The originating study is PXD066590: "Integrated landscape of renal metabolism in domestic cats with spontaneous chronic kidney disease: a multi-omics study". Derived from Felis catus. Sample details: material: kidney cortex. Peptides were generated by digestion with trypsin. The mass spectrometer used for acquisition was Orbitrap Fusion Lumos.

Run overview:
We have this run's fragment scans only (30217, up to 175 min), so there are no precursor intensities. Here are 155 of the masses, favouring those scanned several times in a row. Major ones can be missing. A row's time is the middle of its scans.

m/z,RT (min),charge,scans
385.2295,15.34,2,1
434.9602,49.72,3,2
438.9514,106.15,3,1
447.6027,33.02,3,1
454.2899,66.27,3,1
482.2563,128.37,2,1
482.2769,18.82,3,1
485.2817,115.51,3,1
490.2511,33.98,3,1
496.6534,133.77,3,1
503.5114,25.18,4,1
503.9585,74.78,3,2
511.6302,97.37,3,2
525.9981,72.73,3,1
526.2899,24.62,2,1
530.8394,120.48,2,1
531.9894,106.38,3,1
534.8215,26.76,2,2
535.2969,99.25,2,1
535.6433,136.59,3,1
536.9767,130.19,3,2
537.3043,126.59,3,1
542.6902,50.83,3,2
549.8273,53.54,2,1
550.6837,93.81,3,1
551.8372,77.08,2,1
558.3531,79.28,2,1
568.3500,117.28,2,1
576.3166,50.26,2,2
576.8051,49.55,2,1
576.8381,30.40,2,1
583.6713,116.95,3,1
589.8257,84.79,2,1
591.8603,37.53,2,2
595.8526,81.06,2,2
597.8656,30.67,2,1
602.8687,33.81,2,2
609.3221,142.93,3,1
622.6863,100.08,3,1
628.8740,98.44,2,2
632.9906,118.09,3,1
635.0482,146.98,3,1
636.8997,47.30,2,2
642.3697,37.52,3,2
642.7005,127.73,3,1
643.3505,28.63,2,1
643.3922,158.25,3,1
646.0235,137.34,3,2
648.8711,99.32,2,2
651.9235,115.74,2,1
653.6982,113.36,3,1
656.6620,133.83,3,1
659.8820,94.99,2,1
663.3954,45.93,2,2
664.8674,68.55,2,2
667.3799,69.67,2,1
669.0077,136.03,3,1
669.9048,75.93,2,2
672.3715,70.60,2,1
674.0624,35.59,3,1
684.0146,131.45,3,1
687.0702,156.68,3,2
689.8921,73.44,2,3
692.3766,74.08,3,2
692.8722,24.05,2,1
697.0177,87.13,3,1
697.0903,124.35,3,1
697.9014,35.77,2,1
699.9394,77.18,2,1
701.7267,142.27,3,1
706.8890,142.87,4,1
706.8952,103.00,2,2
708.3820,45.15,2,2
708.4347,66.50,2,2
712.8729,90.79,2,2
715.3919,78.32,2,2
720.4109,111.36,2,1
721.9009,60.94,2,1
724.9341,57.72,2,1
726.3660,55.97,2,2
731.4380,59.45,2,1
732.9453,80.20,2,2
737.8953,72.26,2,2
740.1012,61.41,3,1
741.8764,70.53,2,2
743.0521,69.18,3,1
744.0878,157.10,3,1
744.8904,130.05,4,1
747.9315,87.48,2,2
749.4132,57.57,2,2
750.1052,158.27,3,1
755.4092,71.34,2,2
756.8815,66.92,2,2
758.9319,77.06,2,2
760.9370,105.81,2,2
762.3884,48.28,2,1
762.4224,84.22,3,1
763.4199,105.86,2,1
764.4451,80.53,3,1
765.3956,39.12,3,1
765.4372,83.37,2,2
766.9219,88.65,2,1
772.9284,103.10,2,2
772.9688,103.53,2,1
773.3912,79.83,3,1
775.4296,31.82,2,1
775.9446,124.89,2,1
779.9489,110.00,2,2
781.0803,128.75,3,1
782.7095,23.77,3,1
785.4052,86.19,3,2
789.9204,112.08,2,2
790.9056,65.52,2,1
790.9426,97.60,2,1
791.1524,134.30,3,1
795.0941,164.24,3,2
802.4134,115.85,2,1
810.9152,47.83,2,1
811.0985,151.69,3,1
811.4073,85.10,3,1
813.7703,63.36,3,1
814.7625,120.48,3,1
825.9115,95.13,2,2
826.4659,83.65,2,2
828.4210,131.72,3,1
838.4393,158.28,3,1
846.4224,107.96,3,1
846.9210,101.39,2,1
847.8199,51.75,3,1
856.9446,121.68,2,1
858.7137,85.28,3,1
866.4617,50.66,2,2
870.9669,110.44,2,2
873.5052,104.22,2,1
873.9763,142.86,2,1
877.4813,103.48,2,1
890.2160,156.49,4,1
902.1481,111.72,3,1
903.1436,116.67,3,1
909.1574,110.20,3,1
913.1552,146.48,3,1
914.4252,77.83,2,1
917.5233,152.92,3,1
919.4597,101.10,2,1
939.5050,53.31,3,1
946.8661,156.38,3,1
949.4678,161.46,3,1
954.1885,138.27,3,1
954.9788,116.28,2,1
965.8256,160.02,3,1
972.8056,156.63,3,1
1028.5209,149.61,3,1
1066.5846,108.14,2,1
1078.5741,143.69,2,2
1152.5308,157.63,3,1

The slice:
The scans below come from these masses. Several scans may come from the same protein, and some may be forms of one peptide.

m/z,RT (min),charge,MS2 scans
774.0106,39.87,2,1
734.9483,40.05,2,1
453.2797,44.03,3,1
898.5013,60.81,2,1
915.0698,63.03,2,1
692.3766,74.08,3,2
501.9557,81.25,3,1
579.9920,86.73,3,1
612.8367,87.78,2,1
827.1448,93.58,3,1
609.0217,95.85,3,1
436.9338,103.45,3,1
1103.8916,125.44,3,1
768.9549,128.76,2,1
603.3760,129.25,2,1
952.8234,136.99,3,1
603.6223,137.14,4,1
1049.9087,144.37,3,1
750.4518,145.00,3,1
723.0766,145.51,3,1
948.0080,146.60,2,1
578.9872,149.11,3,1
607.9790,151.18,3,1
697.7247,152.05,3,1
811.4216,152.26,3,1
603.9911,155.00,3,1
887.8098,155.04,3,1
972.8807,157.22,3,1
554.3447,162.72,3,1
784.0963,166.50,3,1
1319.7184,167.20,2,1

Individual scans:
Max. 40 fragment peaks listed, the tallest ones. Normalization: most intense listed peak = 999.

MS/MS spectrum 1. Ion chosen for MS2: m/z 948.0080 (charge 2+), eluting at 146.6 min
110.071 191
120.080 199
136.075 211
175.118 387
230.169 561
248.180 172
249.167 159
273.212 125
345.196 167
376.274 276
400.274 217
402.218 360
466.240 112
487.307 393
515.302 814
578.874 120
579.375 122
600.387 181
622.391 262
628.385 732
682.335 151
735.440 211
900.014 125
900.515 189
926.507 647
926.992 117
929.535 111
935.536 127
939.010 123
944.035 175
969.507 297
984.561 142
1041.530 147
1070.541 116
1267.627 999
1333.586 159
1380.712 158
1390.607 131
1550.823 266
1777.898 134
Sequence: [+229.1629]-DGLLPEDTFIVGYAR
Match confidence: 0.99
Peak annotations: 120.080 immonium F, 136.075 immonium Y, 175.118 y1, 230.169 cleaved tag, 345.196 b1, 402.218 b2, 466.240 y4, 487.307 a3, 515.302 b3, 600.387 a4, 628.385 b4, 926.507 y8, 939.010 p-H2O 2+, 969.507 b7, 1041.530 y9, 1267.627 y11, 1380.712 y12, 1550.823 y14

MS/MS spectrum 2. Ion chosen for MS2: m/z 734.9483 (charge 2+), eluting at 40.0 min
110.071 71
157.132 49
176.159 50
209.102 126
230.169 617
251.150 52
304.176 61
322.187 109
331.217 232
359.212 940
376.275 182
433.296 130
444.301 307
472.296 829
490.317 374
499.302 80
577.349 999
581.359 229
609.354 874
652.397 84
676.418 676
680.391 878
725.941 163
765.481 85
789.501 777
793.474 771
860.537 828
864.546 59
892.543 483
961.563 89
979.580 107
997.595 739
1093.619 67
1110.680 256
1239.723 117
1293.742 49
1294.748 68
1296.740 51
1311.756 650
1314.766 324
Sequence: [+229.1629]-EIHALVSGGK[+229.1629]
Match confidence: 0.99
Peak annotations: 110.071 immonium H, 209.102 int. HA, 230.169 cleaved tag, 251.150 int. IH, 322.187 int. IHA, 331.217 a1, 359.212 b1, 376.275 y1, 433.296 y2, 444.301 a2, 472.296 b2, 490.317 y3, 499.302 y8 2+, 577.349 y4, 581.359 a3, 609.354 b3, 652.397 a4, 676.418 y5, 680.391 b4, 725.941 p-H2O 2+, 765.481 a5, 789.501 y6, 793.474 b5, 860.537 y7, 864.546 a6, 892.543 b6, 961.563 b7-H2O, 979.580 b7, 997.595 y8, 1093.619 b9, 1110.680 y9

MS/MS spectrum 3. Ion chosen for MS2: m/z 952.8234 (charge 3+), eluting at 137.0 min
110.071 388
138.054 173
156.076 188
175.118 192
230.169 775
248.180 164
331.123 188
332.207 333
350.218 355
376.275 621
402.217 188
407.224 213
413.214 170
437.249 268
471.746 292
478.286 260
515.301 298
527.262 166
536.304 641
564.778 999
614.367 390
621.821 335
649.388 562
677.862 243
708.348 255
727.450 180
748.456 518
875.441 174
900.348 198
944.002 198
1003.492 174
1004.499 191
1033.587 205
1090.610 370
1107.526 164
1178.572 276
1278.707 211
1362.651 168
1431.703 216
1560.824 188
Sequence: HVIPM[+15.9949]NPNTNDLFSAVGDGIVLC[+57.0215]K[+229.1629]
Match confidence: 0.85
Close rivals: other (0.15)
Peak annotations: 110.071 immonium H, 230.169 cleaved tag, 331.123 int. TND, 332.207 b3-H2O, 350.218 b3, 376.275 y1, 536.304 y2, 649.388 y3, 708.348 b6, 748.456 y4, 1033.587 y7, 1090.610 y8, 1362.651 b12

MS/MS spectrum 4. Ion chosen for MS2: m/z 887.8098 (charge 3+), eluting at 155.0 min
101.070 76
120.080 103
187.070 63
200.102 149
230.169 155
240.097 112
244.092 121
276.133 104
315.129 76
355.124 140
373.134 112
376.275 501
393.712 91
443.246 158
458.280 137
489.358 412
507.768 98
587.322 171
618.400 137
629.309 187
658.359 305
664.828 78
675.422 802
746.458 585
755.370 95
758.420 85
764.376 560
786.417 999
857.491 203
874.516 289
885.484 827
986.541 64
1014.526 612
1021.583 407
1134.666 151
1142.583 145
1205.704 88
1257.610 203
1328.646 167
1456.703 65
Sequence: [+229.1629]-IDEAQVEQDAQALFQAGELK[+229.1629]
Match confidence: 0.99
Peak annotations: 101.070 immonium Q, 120.080 immonium F, 187.070 int. DA, 200.102 int. AQ, 230.169 cleaved tag, 244.092 int. QD, 276.133 int. FQ, 315.129 int. QDA, 355.124 int. EQD-H2O, 373.134 int. EQD, 376.275 y1, 458.280 b2, 489.358 y2, 587.322 b3, 618.400 y3, 658.359 b4, 675.422 y4, 746.458 y5, 758.420 a5, 786.417 b5, 857.491 y6-NH3, 874.516 y6, 885.484 b6, 1014.526 b7, 1021.583 y7, 1134.666 y8, 1142.583 b8, 1205.704 y9, 1257.610 b9, 1328.646 b10, 1456.703 b11

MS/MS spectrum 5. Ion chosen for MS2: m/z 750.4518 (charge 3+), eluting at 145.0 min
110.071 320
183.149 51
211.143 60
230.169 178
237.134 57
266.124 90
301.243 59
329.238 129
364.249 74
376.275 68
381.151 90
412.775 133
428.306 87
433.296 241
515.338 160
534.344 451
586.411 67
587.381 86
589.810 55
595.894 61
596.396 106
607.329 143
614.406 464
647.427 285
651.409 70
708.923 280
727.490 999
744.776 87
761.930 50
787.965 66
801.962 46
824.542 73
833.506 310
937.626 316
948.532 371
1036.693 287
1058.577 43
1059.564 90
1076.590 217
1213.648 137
Sequence: [+229.1629]-VVSVLPIVHQDWLTGK[+229.1629]
Match confidence: 0.99
Peak annotations: 110.071 immonium H, 183.149 int. LP-CO, 211.143 int. LP, 230.169 cleaved tag, 237.134 int. VH, 266.124 int. HQ, 301.243 a1, 329.238 b1, 376.275 y1, 381.151 int. HQD, 428.306 b2, 433.296 y2, 515.338 b3, 534.344 y3, 586.411 a4, 587.381 b9 2+, 596.396 b4-H2O, 607.329 y8 2+, 614.406 b4, 647.427 y4, 651.409 b10 2+, 708.923 b11 2+, 727.490 b5, 744.776 p-NH3 3+, 761.930 y11 2+, 801.962 b12 2+, 824.542 b6, 833.506 y5, 937.626 b7, 948.532 y6, 1036.693 b8, 1058.577 y7-H2O, 1059.564 y7-NH3, 1076.590 y7, 1213.648 y8

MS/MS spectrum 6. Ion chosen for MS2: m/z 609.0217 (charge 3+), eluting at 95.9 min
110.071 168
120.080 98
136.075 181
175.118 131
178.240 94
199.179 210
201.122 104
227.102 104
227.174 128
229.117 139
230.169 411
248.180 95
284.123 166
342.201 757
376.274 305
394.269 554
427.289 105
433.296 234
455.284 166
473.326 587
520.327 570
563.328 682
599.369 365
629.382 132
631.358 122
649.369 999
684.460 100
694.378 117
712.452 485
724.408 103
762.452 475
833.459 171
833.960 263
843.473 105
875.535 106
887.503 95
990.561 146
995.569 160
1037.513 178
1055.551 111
Sequence: [+229.1629]-AVAAGLPEGPAVPPPPR
Match confidence: 0.90
Peak annotations: 175.118 y1, 230.169 cleaved tag, 563.328 y5, 599.369 b5, 684.460 a6, 712.452 b6, 887.503 y9, 995.569 b9

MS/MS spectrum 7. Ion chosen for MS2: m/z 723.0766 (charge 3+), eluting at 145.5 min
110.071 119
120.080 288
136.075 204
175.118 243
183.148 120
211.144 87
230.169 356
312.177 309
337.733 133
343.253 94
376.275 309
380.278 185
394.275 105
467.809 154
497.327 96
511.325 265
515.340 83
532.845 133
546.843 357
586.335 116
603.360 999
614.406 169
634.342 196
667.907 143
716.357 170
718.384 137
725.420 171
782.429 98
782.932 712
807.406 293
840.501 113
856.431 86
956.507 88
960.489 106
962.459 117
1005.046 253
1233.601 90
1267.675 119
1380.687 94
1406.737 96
Sequence: [+229.1629]-K[+229.1629]SIFSALEDDPLFAR
Match confidence: 0.99
Peak annotations: 120.080 immonium F, 175.118 y1, 183.148 int. PL-CO, 211.144 int. PL, 230.169 cleaved tag, 337.733 b2 2+, 394.275 b3 2+, 467.809 b4 2+, 511.325 b5 2+, 546.843 b6 2+, 586.335 y5-NH3, 603.360 y5, 667.907 b8 2+, 718.384 y6, 725.420 b9 2+, 782.932 b10 2+, 962.459 y8, 1233.601 y11, 1380.687 y12

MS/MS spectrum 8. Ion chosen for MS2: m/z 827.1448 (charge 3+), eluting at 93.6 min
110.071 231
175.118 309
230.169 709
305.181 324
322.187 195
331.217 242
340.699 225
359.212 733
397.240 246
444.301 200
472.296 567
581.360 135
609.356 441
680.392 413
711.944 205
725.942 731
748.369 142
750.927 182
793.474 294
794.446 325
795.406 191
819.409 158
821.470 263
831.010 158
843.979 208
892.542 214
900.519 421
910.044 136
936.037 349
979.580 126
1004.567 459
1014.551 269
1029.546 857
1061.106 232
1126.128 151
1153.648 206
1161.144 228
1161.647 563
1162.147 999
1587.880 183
Against scan 2, the neutral mass is about 1010.53 Da heavier. Shared peaks include that scan's b1, b2, b3, b4, b5, b6 and b7. Shifted by that mass, divided by the ion's charge: that scan's y4 to 1587.880 (y13 here), y8 2+ to 1004.567 (y17 2+ here).
Sequence: [+229.1629]-EIHALVSGGK[+229.1629]PLASWTAQR
Match confidence: 0.99
Peak annotations: 110.071 immonium H, 175.118 y1, 230.169 cleaved tag, 305.181 b3 2+, 322.187 int. IHA, 331.217 a1, 340.699 b4 2+, 359.212 b1, 397.240 b5 2+, 444.301 a2, 472.296 b2, 581.360 a3, 609.356 b3, 680.392 b4, 725.942 b10 2+, 748.369 y6, 750.927 y12 2+, 793.474 b5, 794.446 y13 2+, 819.409 y7, 821.470 p-NH3 3+, 831.010 b12 2+, 843.979 y14 2+, 892.542 b6, 900.519 y15 2+, 910.044 b14 2+, 936.037 y16 2+, 979.580 b7, 1004.567 y17 2+, 1029.546 y9, 1061.106 y18 2+, 1587.880 y13

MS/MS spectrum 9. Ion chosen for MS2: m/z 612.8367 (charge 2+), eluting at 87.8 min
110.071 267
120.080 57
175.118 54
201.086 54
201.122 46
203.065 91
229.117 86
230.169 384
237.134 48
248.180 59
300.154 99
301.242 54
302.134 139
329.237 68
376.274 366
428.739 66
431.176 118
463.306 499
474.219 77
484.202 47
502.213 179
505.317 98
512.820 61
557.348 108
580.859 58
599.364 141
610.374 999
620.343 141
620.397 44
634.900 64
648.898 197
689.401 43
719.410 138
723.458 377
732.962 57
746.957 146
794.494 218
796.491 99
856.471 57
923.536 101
Sequence: SDVEAIFSK[+229.1629]
Match confidence: 0.99
Peak annotations: 120.080 immonium F, 201.086 int. EA, 201.122 int. VE-CO, 203.065 b2, 229.117 int. VE, 230.169 cleaved tag, 300.154 int. VEA, 302.134 b3, 376.274 y1, 431.176 b4, 463.306 y2, 474.219 a5, 484.202 b5-H2O, 502.213 b5, 610.374 y3, 723.458 y4, 794.494 y5, 923.536 y6

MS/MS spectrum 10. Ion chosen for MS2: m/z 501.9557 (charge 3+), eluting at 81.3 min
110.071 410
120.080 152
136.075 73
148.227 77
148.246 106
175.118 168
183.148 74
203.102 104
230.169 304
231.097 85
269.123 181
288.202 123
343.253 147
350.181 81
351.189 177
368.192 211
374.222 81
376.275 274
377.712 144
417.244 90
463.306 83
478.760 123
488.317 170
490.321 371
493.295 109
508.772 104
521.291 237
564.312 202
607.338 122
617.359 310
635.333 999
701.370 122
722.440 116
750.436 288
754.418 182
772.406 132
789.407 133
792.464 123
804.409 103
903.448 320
Sequence: [+229.1629]-IFPYHEVTIR
Match confidence: 0.99
Peak annotations: 110.071 immonium H, 120.080 immonium F, 136.075 immonium Y, 175.118 y1, 230.169 cleaved tag, 288.202 y2, 343.253 b1, 377.712 y6 2+, 488.317 y4, 490.321 b2, 508.772 b6 2+, 617.359 y5, 722.440 a4, 750.436 b4, 754.418 y6

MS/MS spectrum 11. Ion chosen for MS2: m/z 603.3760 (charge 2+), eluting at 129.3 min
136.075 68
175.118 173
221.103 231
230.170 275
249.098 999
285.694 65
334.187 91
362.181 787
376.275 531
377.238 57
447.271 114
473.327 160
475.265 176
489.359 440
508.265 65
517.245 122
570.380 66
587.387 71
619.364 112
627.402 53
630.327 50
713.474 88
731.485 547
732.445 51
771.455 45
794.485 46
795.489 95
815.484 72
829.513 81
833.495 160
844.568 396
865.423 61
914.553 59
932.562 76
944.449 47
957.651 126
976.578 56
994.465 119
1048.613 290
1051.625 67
Sequence: [+229.1629]-FLELTVVR
Match confidence: 0.85
Close rivals: other (0.15)
Peak annotations: 175.118 y1, 230.170 cleaved tag, 377.238 b1, 587.387 y5, 619.364 b3, 732.445 b4, 815.484 b5-H2O, 829.513 y7, 833.495 b5, 914.553 b6-H2O, 932.562 b6

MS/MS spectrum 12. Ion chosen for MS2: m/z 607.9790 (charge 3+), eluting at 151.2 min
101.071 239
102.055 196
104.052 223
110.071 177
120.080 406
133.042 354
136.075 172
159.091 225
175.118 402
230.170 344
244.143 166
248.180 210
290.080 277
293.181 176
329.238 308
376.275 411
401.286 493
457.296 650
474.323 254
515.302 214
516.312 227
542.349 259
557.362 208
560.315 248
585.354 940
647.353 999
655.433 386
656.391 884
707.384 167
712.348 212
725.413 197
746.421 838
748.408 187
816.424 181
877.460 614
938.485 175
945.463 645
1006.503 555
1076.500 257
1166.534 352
Sequence: [+229.1629]-VQQAC[+57.0215]EMVMDILR
Match confidence: 0.99
Peak annotations: 101.071 immonium Q, 102.055 immonium E, 104.052 immonium M, 133.042 immonium C(cam), 175.118 y1, 230.170 cleaved tag, 290.080 int. C[+57.0215]E, 329.238 b1, 401.286 y3, 457.296 b2, 516.312 y4, 557.362 a3, 585.354 b3, 647.353 y5, 656.391 b4, 746.421 y6, 816.424 b5, 877.460 y7, 945.463 b6, 1006.503 y8, 1076.500 b7, 1166.534 y9

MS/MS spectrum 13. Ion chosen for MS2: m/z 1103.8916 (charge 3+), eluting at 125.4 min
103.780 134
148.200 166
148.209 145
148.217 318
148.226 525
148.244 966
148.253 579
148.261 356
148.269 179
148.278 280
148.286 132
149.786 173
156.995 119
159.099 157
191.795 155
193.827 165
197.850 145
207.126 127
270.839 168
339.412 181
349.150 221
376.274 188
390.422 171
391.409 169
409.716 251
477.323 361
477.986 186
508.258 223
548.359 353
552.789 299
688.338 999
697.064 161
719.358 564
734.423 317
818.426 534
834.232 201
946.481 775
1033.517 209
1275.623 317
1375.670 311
Sequence: [+229.1629]-C[+57.0215]ISEVQSENVVLGQYVGNPSGEGEATK[+229.1629]
Match confidence: 0.90
Peak annotations: 349.150 int. GQY, 376.274 y1, 477.323 y2, 548.359 y3, 552.789 y9 2+, 719.358 b4, 734.423 y5, 818.426 b5, 946.481 b6, 1033.517 b7, 1275.623 y11, 1375.670 b10

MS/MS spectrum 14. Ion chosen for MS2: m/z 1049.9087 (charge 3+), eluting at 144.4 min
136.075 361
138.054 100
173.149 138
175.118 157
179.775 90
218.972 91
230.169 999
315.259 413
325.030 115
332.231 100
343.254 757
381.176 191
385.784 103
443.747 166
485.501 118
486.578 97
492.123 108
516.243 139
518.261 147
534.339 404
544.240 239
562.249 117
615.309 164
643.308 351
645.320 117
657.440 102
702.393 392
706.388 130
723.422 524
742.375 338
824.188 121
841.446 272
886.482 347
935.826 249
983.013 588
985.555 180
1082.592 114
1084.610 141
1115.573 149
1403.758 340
Sequence: [+229.1629]-LPPGEYVVVPSTFEPNK[+229.1629]EGDFVLR
Match confidence: 0.90
Peak annotations: 136.075 immonium Y, 175.118 y1, 230.169 cleaved tag, 315.259 a1, 343.254 b1, 381.176 int. PPGE, 534.339 y4, 544.240 int. PPGEY, 562.249 int. PSTFE, 643.308 int. PPGEYV, 645.320 int. PGEYVV, 702.393 y10 2+, 706.388 y6, 723.422 b5, 886.482 b6, 935.826 y23 3+, 983.013 y15 2+, 985.555 b7, 1084.610 b8

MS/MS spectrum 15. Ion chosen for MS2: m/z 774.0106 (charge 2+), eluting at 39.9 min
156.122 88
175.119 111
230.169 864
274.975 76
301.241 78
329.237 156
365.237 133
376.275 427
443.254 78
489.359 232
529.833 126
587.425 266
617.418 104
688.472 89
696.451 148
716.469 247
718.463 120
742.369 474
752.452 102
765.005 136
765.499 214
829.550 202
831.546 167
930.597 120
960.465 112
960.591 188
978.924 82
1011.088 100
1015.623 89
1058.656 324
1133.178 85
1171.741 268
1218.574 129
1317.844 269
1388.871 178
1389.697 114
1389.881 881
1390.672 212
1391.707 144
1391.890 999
Sequence: [+229.1629]-K[+229.1629]ELTQIK[+229.1629]
Match confidence: 0.99
Peak annotations: 230.169 cleaved tag, 376.275 y1, 489.359 y2, 529.833 b5 2+, 587.425 b1, 617.418 y3, 688.472 a2, 716.469 b2, 718.463 y4, 765.005 p-H2O 2+, 765.499 p-NH3 2+, 829.550 b3, 831.546 y5, 930.597 b4, 960.591 y6, 1058.656 b5, 1171.741 b6

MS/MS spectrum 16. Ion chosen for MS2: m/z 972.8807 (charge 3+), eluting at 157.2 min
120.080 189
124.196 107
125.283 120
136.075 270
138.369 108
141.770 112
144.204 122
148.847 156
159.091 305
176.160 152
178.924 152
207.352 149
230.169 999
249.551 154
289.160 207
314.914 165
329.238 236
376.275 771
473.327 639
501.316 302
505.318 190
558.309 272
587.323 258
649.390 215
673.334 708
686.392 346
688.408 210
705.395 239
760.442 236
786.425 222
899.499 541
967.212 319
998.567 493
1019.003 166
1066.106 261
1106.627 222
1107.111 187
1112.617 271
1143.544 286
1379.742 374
Sequence: [+229.1629]-VNDDIIVNWVNETLK[+229.1629]EAEK[+229.1629]
Match confidence: 0.99
Peak annotations: 159.091 immonium W, 230.169 cleaved tag, 329.238 b1, 376.275 y1, 505.318 y2, 558.309 b3, 673.334 b4, 705.395 y4, 760.442 y9 2+, 786.425 b5, 899.499 b6, 967.212 p-NH3 3+, 998.567 b7, 1066.106 y14 2+, 1106.627 b15 2+, 1112.617 b8, 1379.742 b10-H2O

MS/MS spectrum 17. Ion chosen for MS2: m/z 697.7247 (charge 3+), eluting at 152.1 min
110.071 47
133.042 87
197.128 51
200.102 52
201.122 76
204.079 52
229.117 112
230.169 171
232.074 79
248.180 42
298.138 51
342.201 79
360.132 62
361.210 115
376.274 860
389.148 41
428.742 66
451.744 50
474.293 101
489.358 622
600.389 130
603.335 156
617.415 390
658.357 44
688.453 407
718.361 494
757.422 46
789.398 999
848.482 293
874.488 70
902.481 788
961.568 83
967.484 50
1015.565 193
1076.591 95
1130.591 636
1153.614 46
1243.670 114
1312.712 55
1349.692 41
Sequence: [+229.1629]-MIEN[+0.9840]AILDLC[+57.0215]AQLK[+229.1629]
Match confidence: 0.99
Peak annotations: 133.042 immonium C(cam), 200.102 int. AQ, 201.122 int. LD-CO, 204.079 int. C[+57.0215]A-CO, 229.117 int. LD, 230.169 cleaved tag, 232.074 int. C[+57.0215]A, 342.201 int. ILD, 360.132 int. C[+57.0215]AQ, 361.210 b1, 376.274 y1, 389.148 int. DLC[+57.0215], 474.293 b2, 489.358 y2, 600.389 y3-NH3, 603.335 b3, 617.415 y3, 688.453 y4, 718.361 b4, 789.398 b5, 848.482 y5, 874.488 a6, 902.481 b6, 961.568 y6, 1015.565 b7, 1076.591 y7, 1130.591 b8, 1243.670 b9

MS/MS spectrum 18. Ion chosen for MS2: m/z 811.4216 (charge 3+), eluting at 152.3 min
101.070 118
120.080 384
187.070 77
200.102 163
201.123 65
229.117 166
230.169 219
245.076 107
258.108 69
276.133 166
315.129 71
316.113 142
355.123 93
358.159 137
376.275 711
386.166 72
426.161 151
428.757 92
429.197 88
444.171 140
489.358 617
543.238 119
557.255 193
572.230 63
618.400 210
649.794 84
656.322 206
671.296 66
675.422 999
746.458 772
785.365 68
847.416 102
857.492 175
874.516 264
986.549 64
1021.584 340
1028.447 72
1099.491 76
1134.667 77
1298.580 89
Compared with scan 4, the neutral mass is about 229.16 Da lighter. Shared peaks include scan 4's y1, y2, y3, y4, y5, y6, y7 and y8. Shifted by that mass: that scan's b2 to 229.117, b3 to 358.159, b4 to 429.197, b5 to 557.255, b6 to 656.322.
Sequence: IDEAQVEQDAQALFQAGELK[+229.1629]
Match confidence: 0.99
Peak annotations: 101.070 immonium Q, 120.080 immonium F, 187.070 int. DA, 200.102 int. AQ, 201.123 a2, 229.117 b2, 230.169 cleaved tag, 245.076 int. DE, 258.108 int. EQ, 276.133 int. FQ, 315.129 int. QDA, 316.113 int. DEA, 358.159 b3, 376.275 y1, 386.166 int. DAQA, 428.757 y6-H2O 2+, 429.197 b4, 444.171 int. DEAQ, 489.358 y2, 557.255 b5, 618.400 y3, 656.322 b6, 675.422 y4, 746.458 y5, 785.365 b7, 857.492 y6-NH3, 874.516 y6, 1021.584 y7, 1028.447 b9, 1099.491 b10, 1134.667 y8, 1298.580 b12

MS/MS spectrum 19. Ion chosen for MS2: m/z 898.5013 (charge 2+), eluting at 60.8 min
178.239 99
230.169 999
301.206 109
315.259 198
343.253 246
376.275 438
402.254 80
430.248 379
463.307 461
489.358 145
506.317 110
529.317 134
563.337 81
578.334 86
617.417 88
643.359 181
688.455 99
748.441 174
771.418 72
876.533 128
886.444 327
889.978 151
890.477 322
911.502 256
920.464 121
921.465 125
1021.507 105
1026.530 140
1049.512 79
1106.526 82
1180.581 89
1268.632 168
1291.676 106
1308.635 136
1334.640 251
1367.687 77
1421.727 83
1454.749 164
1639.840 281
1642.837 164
Sequence: [+229.1629]-IYGNQDTSAQLK[+229.1629]
Match confidence: 0.99
Peak annotations: 230.169 cleaved tag, 315.259 a1, 343.253 b1, 376.275 y1, 489.358 y2, 506.317 b2, 563.337 b3, 617.417 y3, 688.455 y4, 876.533 y6, 889.978 p-NH3 2+, 890.477 p-NH3 2+ M+1, 920.464 b6, 921.465 b6 M+1, 1021.507 b7

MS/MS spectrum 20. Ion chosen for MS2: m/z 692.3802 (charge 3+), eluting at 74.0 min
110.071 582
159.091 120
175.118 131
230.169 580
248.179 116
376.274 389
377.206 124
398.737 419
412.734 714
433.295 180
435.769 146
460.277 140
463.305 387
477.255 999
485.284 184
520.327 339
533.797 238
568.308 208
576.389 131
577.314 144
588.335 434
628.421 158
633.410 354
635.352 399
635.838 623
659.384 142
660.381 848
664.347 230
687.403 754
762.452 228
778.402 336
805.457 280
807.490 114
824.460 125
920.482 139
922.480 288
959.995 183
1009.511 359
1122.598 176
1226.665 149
Sequence: [+229.1629]-NRPTSIAWDGLDSGK[+229.1629]
Match confidence: 0.75
Close rivals: other (0.25)
Peak annotations: 159.091 immonium W, 230.169 cleaved tag, 376.274 y1, 433.295 y2, 485.284 b7 2+, 520.327 y3, 635.352 y4, 635.838 b9 2+, 664.347 b10 2+, 778.402 b12 2+, 805.457 y6, 920.482 y7

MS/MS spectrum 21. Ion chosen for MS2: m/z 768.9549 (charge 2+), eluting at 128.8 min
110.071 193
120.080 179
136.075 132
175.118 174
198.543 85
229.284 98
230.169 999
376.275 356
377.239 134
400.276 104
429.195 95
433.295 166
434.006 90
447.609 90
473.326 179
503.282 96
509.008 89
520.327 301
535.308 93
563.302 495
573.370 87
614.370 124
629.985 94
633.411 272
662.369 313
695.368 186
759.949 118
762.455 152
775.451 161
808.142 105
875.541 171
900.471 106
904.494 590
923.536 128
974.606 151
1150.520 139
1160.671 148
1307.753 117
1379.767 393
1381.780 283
Sequence: [+229.1629]-FGEVLEISGK[+229.1629]
Match confidence: 0.99
Peak annotations: 120.080 immonium F, 230.169 cleaved tag, 376.275 y1, 377.239 b1, 433.295 y2, 520.327 y3, 535.308 a3, 563.302 b3, 633.411 y4, 662.369 b4, 759.949 p-H2O 2+, 762.455 y5, 775.451 b5, 875.541 y6, 904.494 b6, 974.606 y7, 1160.671 y9

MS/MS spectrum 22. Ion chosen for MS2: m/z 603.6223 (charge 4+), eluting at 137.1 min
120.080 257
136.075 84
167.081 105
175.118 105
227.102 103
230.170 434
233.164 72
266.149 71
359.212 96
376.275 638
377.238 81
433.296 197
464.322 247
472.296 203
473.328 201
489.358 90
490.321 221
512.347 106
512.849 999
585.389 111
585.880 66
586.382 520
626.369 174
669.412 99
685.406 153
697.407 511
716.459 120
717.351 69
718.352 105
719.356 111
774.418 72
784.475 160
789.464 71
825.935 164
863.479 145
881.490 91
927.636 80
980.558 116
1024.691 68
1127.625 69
Sequence: [+229.1629]-EIPGAPSVFIFPPK[+229.1629]PK[+229.1629]
Match confidence: 0.99
Peak annotations: 120.080 immonium F, 230.170 cleaved tag, 359.212 b1, 376.275 y1, 464.322 y4 2+, 472.296 b2, 473.328 y2, 512.849 y5 2+, 586.382 y6 2+, 626.369 b4, 669.412 a5, 697.407 b5, 716.459 y8 2+, 863.479 b7-H2O, 881.490 b7, 927.636 y4, 980.558 b8, 1024.691 y5, 1127.625 b9

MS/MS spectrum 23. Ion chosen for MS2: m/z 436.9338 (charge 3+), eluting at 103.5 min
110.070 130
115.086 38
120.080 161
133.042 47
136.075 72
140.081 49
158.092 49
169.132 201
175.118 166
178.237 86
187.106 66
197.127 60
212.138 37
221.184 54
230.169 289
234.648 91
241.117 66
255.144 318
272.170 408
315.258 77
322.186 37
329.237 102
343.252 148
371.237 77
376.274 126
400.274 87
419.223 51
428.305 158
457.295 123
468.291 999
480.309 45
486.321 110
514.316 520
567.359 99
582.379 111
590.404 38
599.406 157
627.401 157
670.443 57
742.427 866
Sequence: [+229.1629]-IGGGIDVPVPR
Match confidence: 0.99
Peak annotations: 158.092 y1-NH3, 169.132 int. VP-CO, 175.118 y1, 197.127 int. VP, 230.169 cleaved tag, 234.648 y4 2+, 255.144 y2-NH3, 272.170 y2, 315.258 a1, 343.252 b1, 371.237 y3, 400.274 b2, 457.295 b3, 468.291 y4, 486.321 a4, 514.316 b4, 567.359 y5, 599.406 a5, 627.401 b5, 742.427 b6

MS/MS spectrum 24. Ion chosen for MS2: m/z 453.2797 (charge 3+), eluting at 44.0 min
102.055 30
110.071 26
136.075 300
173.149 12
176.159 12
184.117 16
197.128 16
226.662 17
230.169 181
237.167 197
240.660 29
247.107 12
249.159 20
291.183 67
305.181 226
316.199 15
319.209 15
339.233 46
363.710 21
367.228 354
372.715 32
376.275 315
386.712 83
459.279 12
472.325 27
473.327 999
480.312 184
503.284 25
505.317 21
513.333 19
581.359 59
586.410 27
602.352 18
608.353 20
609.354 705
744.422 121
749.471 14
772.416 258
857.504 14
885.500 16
Sequence: [+229.1629]-HLEYLPK[+229.1629]
Match confidence: 0.99
Peak annotations: 102.055 immonium E, 110.071 immonium H, 136.075 immonium Y, 184.117 b1 2+, 230.169 cleaved tag, 237.167 y2 2+, 240.660 b2 2+, 305.181 b3 2+, 339.233 a1, 367.228 b1, 376.275 y1, 386.712 b4 2+, 473.327 y2, 480.312 b2, 581.359 a3, 586.410 y3, 609.354 b3, 744.422 a4, 749.471 y4, 772.416 b4, 857.504 a5, 885.500 b5

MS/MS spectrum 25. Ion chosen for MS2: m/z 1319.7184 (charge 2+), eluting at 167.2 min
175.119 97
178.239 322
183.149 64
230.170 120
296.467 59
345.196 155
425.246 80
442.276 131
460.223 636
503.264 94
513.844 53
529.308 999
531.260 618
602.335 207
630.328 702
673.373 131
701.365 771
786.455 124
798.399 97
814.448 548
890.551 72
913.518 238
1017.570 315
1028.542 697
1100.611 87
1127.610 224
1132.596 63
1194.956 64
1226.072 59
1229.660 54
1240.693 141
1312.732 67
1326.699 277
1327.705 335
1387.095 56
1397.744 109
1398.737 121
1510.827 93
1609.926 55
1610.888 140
Sequence: [+229.1629]-DDAVALVDVIAPPDFILDSPIGR at M+1
Match confidence: 0.99
Peak annotations: 175.119 y1, 230.170 cleaved tag, 345.196 b1, 425.246 y4-NH3, 442.276 y4, 460.223 b2, 503.264 a3, 529.308 y5, 531.260 b3, 602.335 a4, 630.328 b4, 673.373 a5, 701.365 b5, 786.455 a6, 814.448 b6, 913.518 b7, 1017.570 y9, 1028.542 b8, 1127.610 b9, 1132.596 y10, 1229.660 y11, 1240.693 b10, 1326.699 y12, 1327.705 y12 M+1, 1397.744 y13, 1398.737 y13 M+1, 1510.827 y14

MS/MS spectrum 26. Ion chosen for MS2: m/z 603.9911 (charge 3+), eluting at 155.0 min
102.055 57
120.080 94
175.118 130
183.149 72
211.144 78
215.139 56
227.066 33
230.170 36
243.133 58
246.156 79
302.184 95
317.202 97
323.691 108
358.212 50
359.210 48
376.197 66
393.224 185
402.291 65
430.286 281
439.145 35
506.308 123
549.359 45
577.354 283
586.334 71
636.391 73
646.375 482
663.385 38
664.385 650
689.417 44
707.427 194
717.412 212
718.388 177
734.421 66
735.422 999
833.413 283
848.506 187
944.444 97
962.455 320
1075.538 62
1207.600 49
Against scan 7, this peptide measures about 357.26 Da lighter. Shared peaks include that scan's y1, y6 and y8.
Sequence: [+229.1629]-SIFSALEDDPLFAR
Match confidence: 0.99
Peak annotations: 102.055 immonium E, 120.080 immonium F, 175.118 y1, 183.149 int. PL-CO, 211.144 int. PL, 215.139 int. LE-CO, 230.170 cleaved tag, 243.133 int. LE, 246.156 y2, 302.184 y5 2+, 317.202 b1, 358.212 int. PLF, 376.197 y3-NH3, 393.224 y3, 402.291 a2, 430.286 b2, 506.308 y4, 549.359 a3, 577.354 b3, 586.334 y5-NH3, 636.391 a4, 646.375 b4-H2O, 664.385 b4, 707.427 a5, 717.412 b5-H2O, 718.388 y6, 735.422 b5, 833.413 y7, 848.506 b6, 944.444 y8-H2O, 962.455 y8, 1075.538 y9, 1207.600 b9

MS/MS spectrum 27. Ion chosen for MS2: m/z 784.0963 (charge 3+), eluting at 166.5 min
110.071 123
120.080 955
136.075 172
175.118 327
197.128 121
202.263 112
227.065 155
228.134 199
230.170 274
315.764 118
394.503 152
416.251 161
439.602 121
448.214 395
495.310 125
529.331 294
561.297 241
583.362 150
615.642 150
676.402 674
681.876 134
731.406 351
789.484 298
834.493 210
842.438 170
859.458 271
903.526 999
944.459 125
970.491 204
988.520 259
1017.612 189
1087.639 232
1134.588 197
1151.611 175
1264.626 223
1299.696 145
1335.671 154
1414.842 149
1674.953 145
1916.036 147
Sequence: [+229.1629]-WLFLNLAEFQQGLIGTDR
Match confidence: 0.99
Peak annotations: 120.080 immonium F, 175.118 y1, 228.134 int. LN, 230.170 cleaved tag, 416.251 b1, 448.214 y4, 529.331 b2, 561.297 y5, 676.402 b3, 731.406 y7, 789.484 b4, 842.438 y8-NH3, 859.458 y8, 903.526 b5, 970.491 y9-NH3, 1087.639 b7, 1134.588 y10

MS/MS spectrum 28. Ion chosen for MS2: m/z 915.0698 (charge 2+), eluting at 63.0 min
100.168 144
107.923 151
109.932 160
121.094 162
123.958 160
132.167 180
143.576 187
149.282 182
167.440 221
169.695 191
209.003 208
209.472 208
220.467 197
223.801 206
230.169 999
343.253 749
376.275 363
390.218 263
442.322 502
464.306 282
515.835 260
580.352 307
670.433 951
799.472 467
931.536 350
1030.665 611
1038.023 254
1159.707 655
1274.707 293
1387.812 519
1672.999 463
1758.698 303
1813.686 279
Sequence: [+229.1629]-LVIDEPAK[+229.1629]EK[+229.1629]
Match confidence: 0.98
Peak annotations: 230.169 cleaved tag, 343.253 b1, 376.275 y1, 442.322 b2, 515.835 y5 2+, 580.352 y6 2+, 670.433 b4, 799.472 b5, 1030.665 y5, 1159.707 y6, 1387.812 y8

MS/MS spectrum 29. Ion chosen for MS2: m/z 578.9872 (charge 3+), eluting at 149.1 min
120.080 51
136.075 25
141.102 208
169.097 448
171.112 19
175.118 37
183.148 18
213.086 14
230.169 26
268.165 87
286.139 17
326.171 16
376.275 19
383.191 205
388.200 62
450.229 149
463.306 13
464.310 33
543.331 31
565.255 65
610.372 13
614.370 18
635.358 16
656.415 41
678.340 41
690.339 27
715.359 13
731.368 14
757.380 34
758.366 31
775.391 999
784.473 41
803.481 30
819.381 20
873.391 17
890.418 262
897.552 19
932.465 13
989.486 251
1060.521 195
Sequence: [+229.1629]-ELALFLEGEDTLR
Match confidence: 0.90
Peak annotations: 120.080 immonium F, 175.118 y1, 230.169 cleaved tag, 543.331 b3, 656.415 b4, 690.339 y6, 803.481 b5, 819.381 y7, 932.465 y8

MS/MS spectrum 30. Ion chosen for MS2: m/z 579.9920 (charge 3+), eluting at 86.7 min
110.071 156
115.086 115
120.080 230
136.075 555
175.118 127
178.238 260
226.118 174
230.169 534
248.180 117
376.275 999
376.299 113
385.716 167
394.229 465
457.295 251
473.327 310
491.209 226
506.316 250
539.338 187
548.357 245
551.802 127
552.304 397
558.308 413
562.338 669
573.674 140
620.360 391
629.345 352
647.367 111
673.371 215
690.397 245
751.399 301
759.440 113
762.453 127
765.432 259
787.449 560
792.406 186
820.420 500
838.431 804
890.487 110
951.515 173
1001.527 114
Sequence: [+229.1629]-QVYMSLPQGEK[+229.1629]
Match confidence: 0.99
Peak annotations: 136.075 immonium Y, 226.118 int. PQ, 230.169 cleaved tag, 376.275 y1, 385.716 y5-NH3 2+, 394.229 y5 2+, 457.295 b2, 562.338 y3, 620.360 b3, 673.371 y4-NH3, 690.397 y4, 751.399 b4, 787.449 y5, 820.420 b5-H2O, 838.431 b5, 951.515 b6

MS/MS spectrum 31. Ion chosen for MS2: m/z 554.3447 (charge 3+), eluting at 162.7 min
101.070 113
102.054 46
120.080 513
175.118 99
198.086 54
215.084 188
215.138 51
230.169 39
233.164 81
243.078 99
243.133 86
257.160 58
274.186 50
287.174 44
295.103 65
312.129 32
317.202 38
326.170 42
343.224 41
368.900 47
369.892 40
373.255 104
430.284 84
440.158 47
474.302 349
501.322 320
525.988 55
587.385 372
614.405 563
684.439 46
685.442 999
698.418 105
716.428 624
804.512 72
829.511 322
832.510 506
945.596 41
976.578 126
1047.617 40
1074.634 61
Against scan 11, this peptide measures about 455.27 Da heavier. Recurring here: that scan's y1, y5 and y7. Moved by the same mass: scan 11's b1 to 832.510 (b6 here), b3 to 1074.634 (b8 here).
Sequence: [+229.1629]-SLALAFLELTVVR
Match confidence: 0.99
Peak annotations: 102.054 immonium E, 120.080 immonium F, 175.118 y1, 215.138 int. LT, 230.169 cleaved tag, 243.133 int. LE, 257.160 y2-NH3, 274.186 y2, 317.202 b1, 373.255 y3, 430.284 b2, 474.302 y4, 501.322 b3, 587.385 y5, 614.405 b4, 685.442 b5, 698.418 y6-H2O, 716.428 y6, 804.512 a6, 829.511 y7, 832.510 b6, 945.596 b7, 976.578 y8, 1047.617 y9, 1074.634 b8

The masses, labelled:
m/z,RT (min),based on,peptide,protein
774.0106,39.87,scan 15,[+229.1629]-K[+229.1629]ELTQIK[+229.1629],HNRNPC
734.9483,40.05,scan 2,[+229.1629]-EIHALVSGGK[+229.1629],ACOX3
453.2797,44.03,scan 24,[+229.1629]-HLEYLPK[+229.1629],ACOX3
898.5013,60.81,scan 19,[+229.1629]-IYGNQDTSAQLK[+229.1629],ITIH2
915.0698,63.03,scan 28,[+229.1629]-LVIDEPAK[+229.1629]EK[+229.1629],HDGF
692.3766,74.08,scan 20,[+229.1629]-NRPTSIAWDGLDSGK[+229.1629] (uncertain),-
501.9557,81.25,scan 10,[+229.1629]-IFPYHEVTIR,AGL
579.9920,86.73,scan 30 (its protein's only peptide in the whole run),[+229.1629]-QVYMSLPQGEK[+229.1629],GLUL (rests on one peptide)
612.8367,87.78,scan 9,SDVEAIFSK[+229.1629],HNRNPC
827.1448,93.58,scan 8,[+229.1629]-EIHALVSGGK[+229.1629]PLASWTAQR,ACOX3
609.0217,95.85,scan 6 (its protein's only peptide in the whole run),[+229.1629]-AVAAGLPEGPAVPPPPR,SLC39A11 (rests on one peptide)
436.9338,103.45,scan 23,[+229.1629]-IGGGIDVPVPR,KHSRP
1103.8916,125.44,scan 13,[+229.1629]-C[+57.0215]ISEVQSENVVLGQYVGNPSGEGEATK[+229.1629],G6PD
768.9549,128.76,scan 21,[+229.1629]-FGEVLEISGK[+229.1629],PDCL3
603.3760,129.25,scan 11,[+229.1629]-FLELTVVR,ACOX3
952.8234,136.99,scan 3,HVIPM[+15.9949]NPNTNDLFSAVGDGIVLC[+57.0215]K[+229.1629],LCP1
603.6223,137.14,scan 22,[+229.1629]-EIPGAPSVFIFPPK[+229.1629]PK[+229.1629],a variant or close relative of Ig-like domain-containing protein (A0ABI7Y1J8)
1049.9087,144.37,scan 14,[+229.1629]-LPPGEYVVVPSTFEPNK[+229.1629]EGDFVLR,IARS1
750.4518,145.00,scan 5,[+229.1629]-VVSVLPIVHQDWLTGK[+229.1629],a variant or close relative of Ig-like domain-containing protein (A0ABI7Y1J8)
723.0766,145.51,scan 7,[+229.1629]-K[+229.1629]SIFSALEDDPLFAR,ACOX3
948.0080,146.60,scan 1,[+229.1629]-DGLLPEDTFIVGYAR,G6PD
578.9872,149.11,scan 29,[+229.1629]-ELALFLEGEDTLR,ACOX3
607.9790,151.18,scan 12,[+229.1629]-VQQAC[+57.0215]EMVMDILR,KHSRP
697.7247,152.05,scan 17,[+229.1629]-MIEN[+0.9840]AILDLC[+57.0215]AQLK[+229.1629],ACOX3
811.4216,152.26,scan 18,IDEAQVEQDAQALFQAGELK[+229.1629],ANXA5
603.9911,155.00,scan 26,[+229.1629]-SIFSALEDDPLFAR,ACOX3
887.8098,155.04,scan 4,[+229.1629]-IDEAQVEQDAQALFQAGELK[+229.1629],ANXA5
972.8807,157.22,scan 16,[+229.1629]-VNDDIIVNWVNETLK[+229.1629]EAEK[+229.1629],LCP1
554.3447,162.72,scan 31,[+229.1629]-SLALAFLELTVVR,ACOX3
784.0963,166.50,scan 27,[+229.1629]-WLFLNLAEFQQGLIGTDR,ACOX3
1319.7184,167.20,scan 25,[+229.1629]-DDAVALVDVIAPPDFILDSPIGR at M+1,ACOX3

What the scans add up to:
- Scans 1 and 13: 2 peptides of Glucose-6-phosphate 1-dehydrogenase (G6PD, A0ABI7VT50). These scans cover residues 98-112 and 334-360 of its 555 residues.
- Scans 2, 7, 8, 11, 17, 24, 25, 26, 27, 29 and 31: 11 peptides of Acyl-coenzyme A oxidase (ACOX3, A0ABI7Z2U2). These scans cover residues 34-46, 49-63, 140-146, 372-389, 399-417, 557-569 and 621-657 of its 700 residues.
- Scans 3 and 16: 2 peptides of Lymphocyte cytosolic protein 1 (LCP1, A0ABI7ZKA3). These scans cover residues 266-289 and 640-658 of its 751 residues.
- Scans 5 and 22: 2 peptides of Ig-like domain-containing protein (A0ABI7Y1J8) or of its close relatives.
- Scans 9 and 15: 2 peptides of RRM domain-containing protein (HNRNPC, A0ABI7XH28). These scans cover residues 31-39 and 199-205 of its 306 residues.
- Scans 12 and 23: 2 peptides of K Homology domain-containing protein (KHSRP, A0ABI8ASL3). These scans cover residues 295-307 and 324-334 of its 713 residues.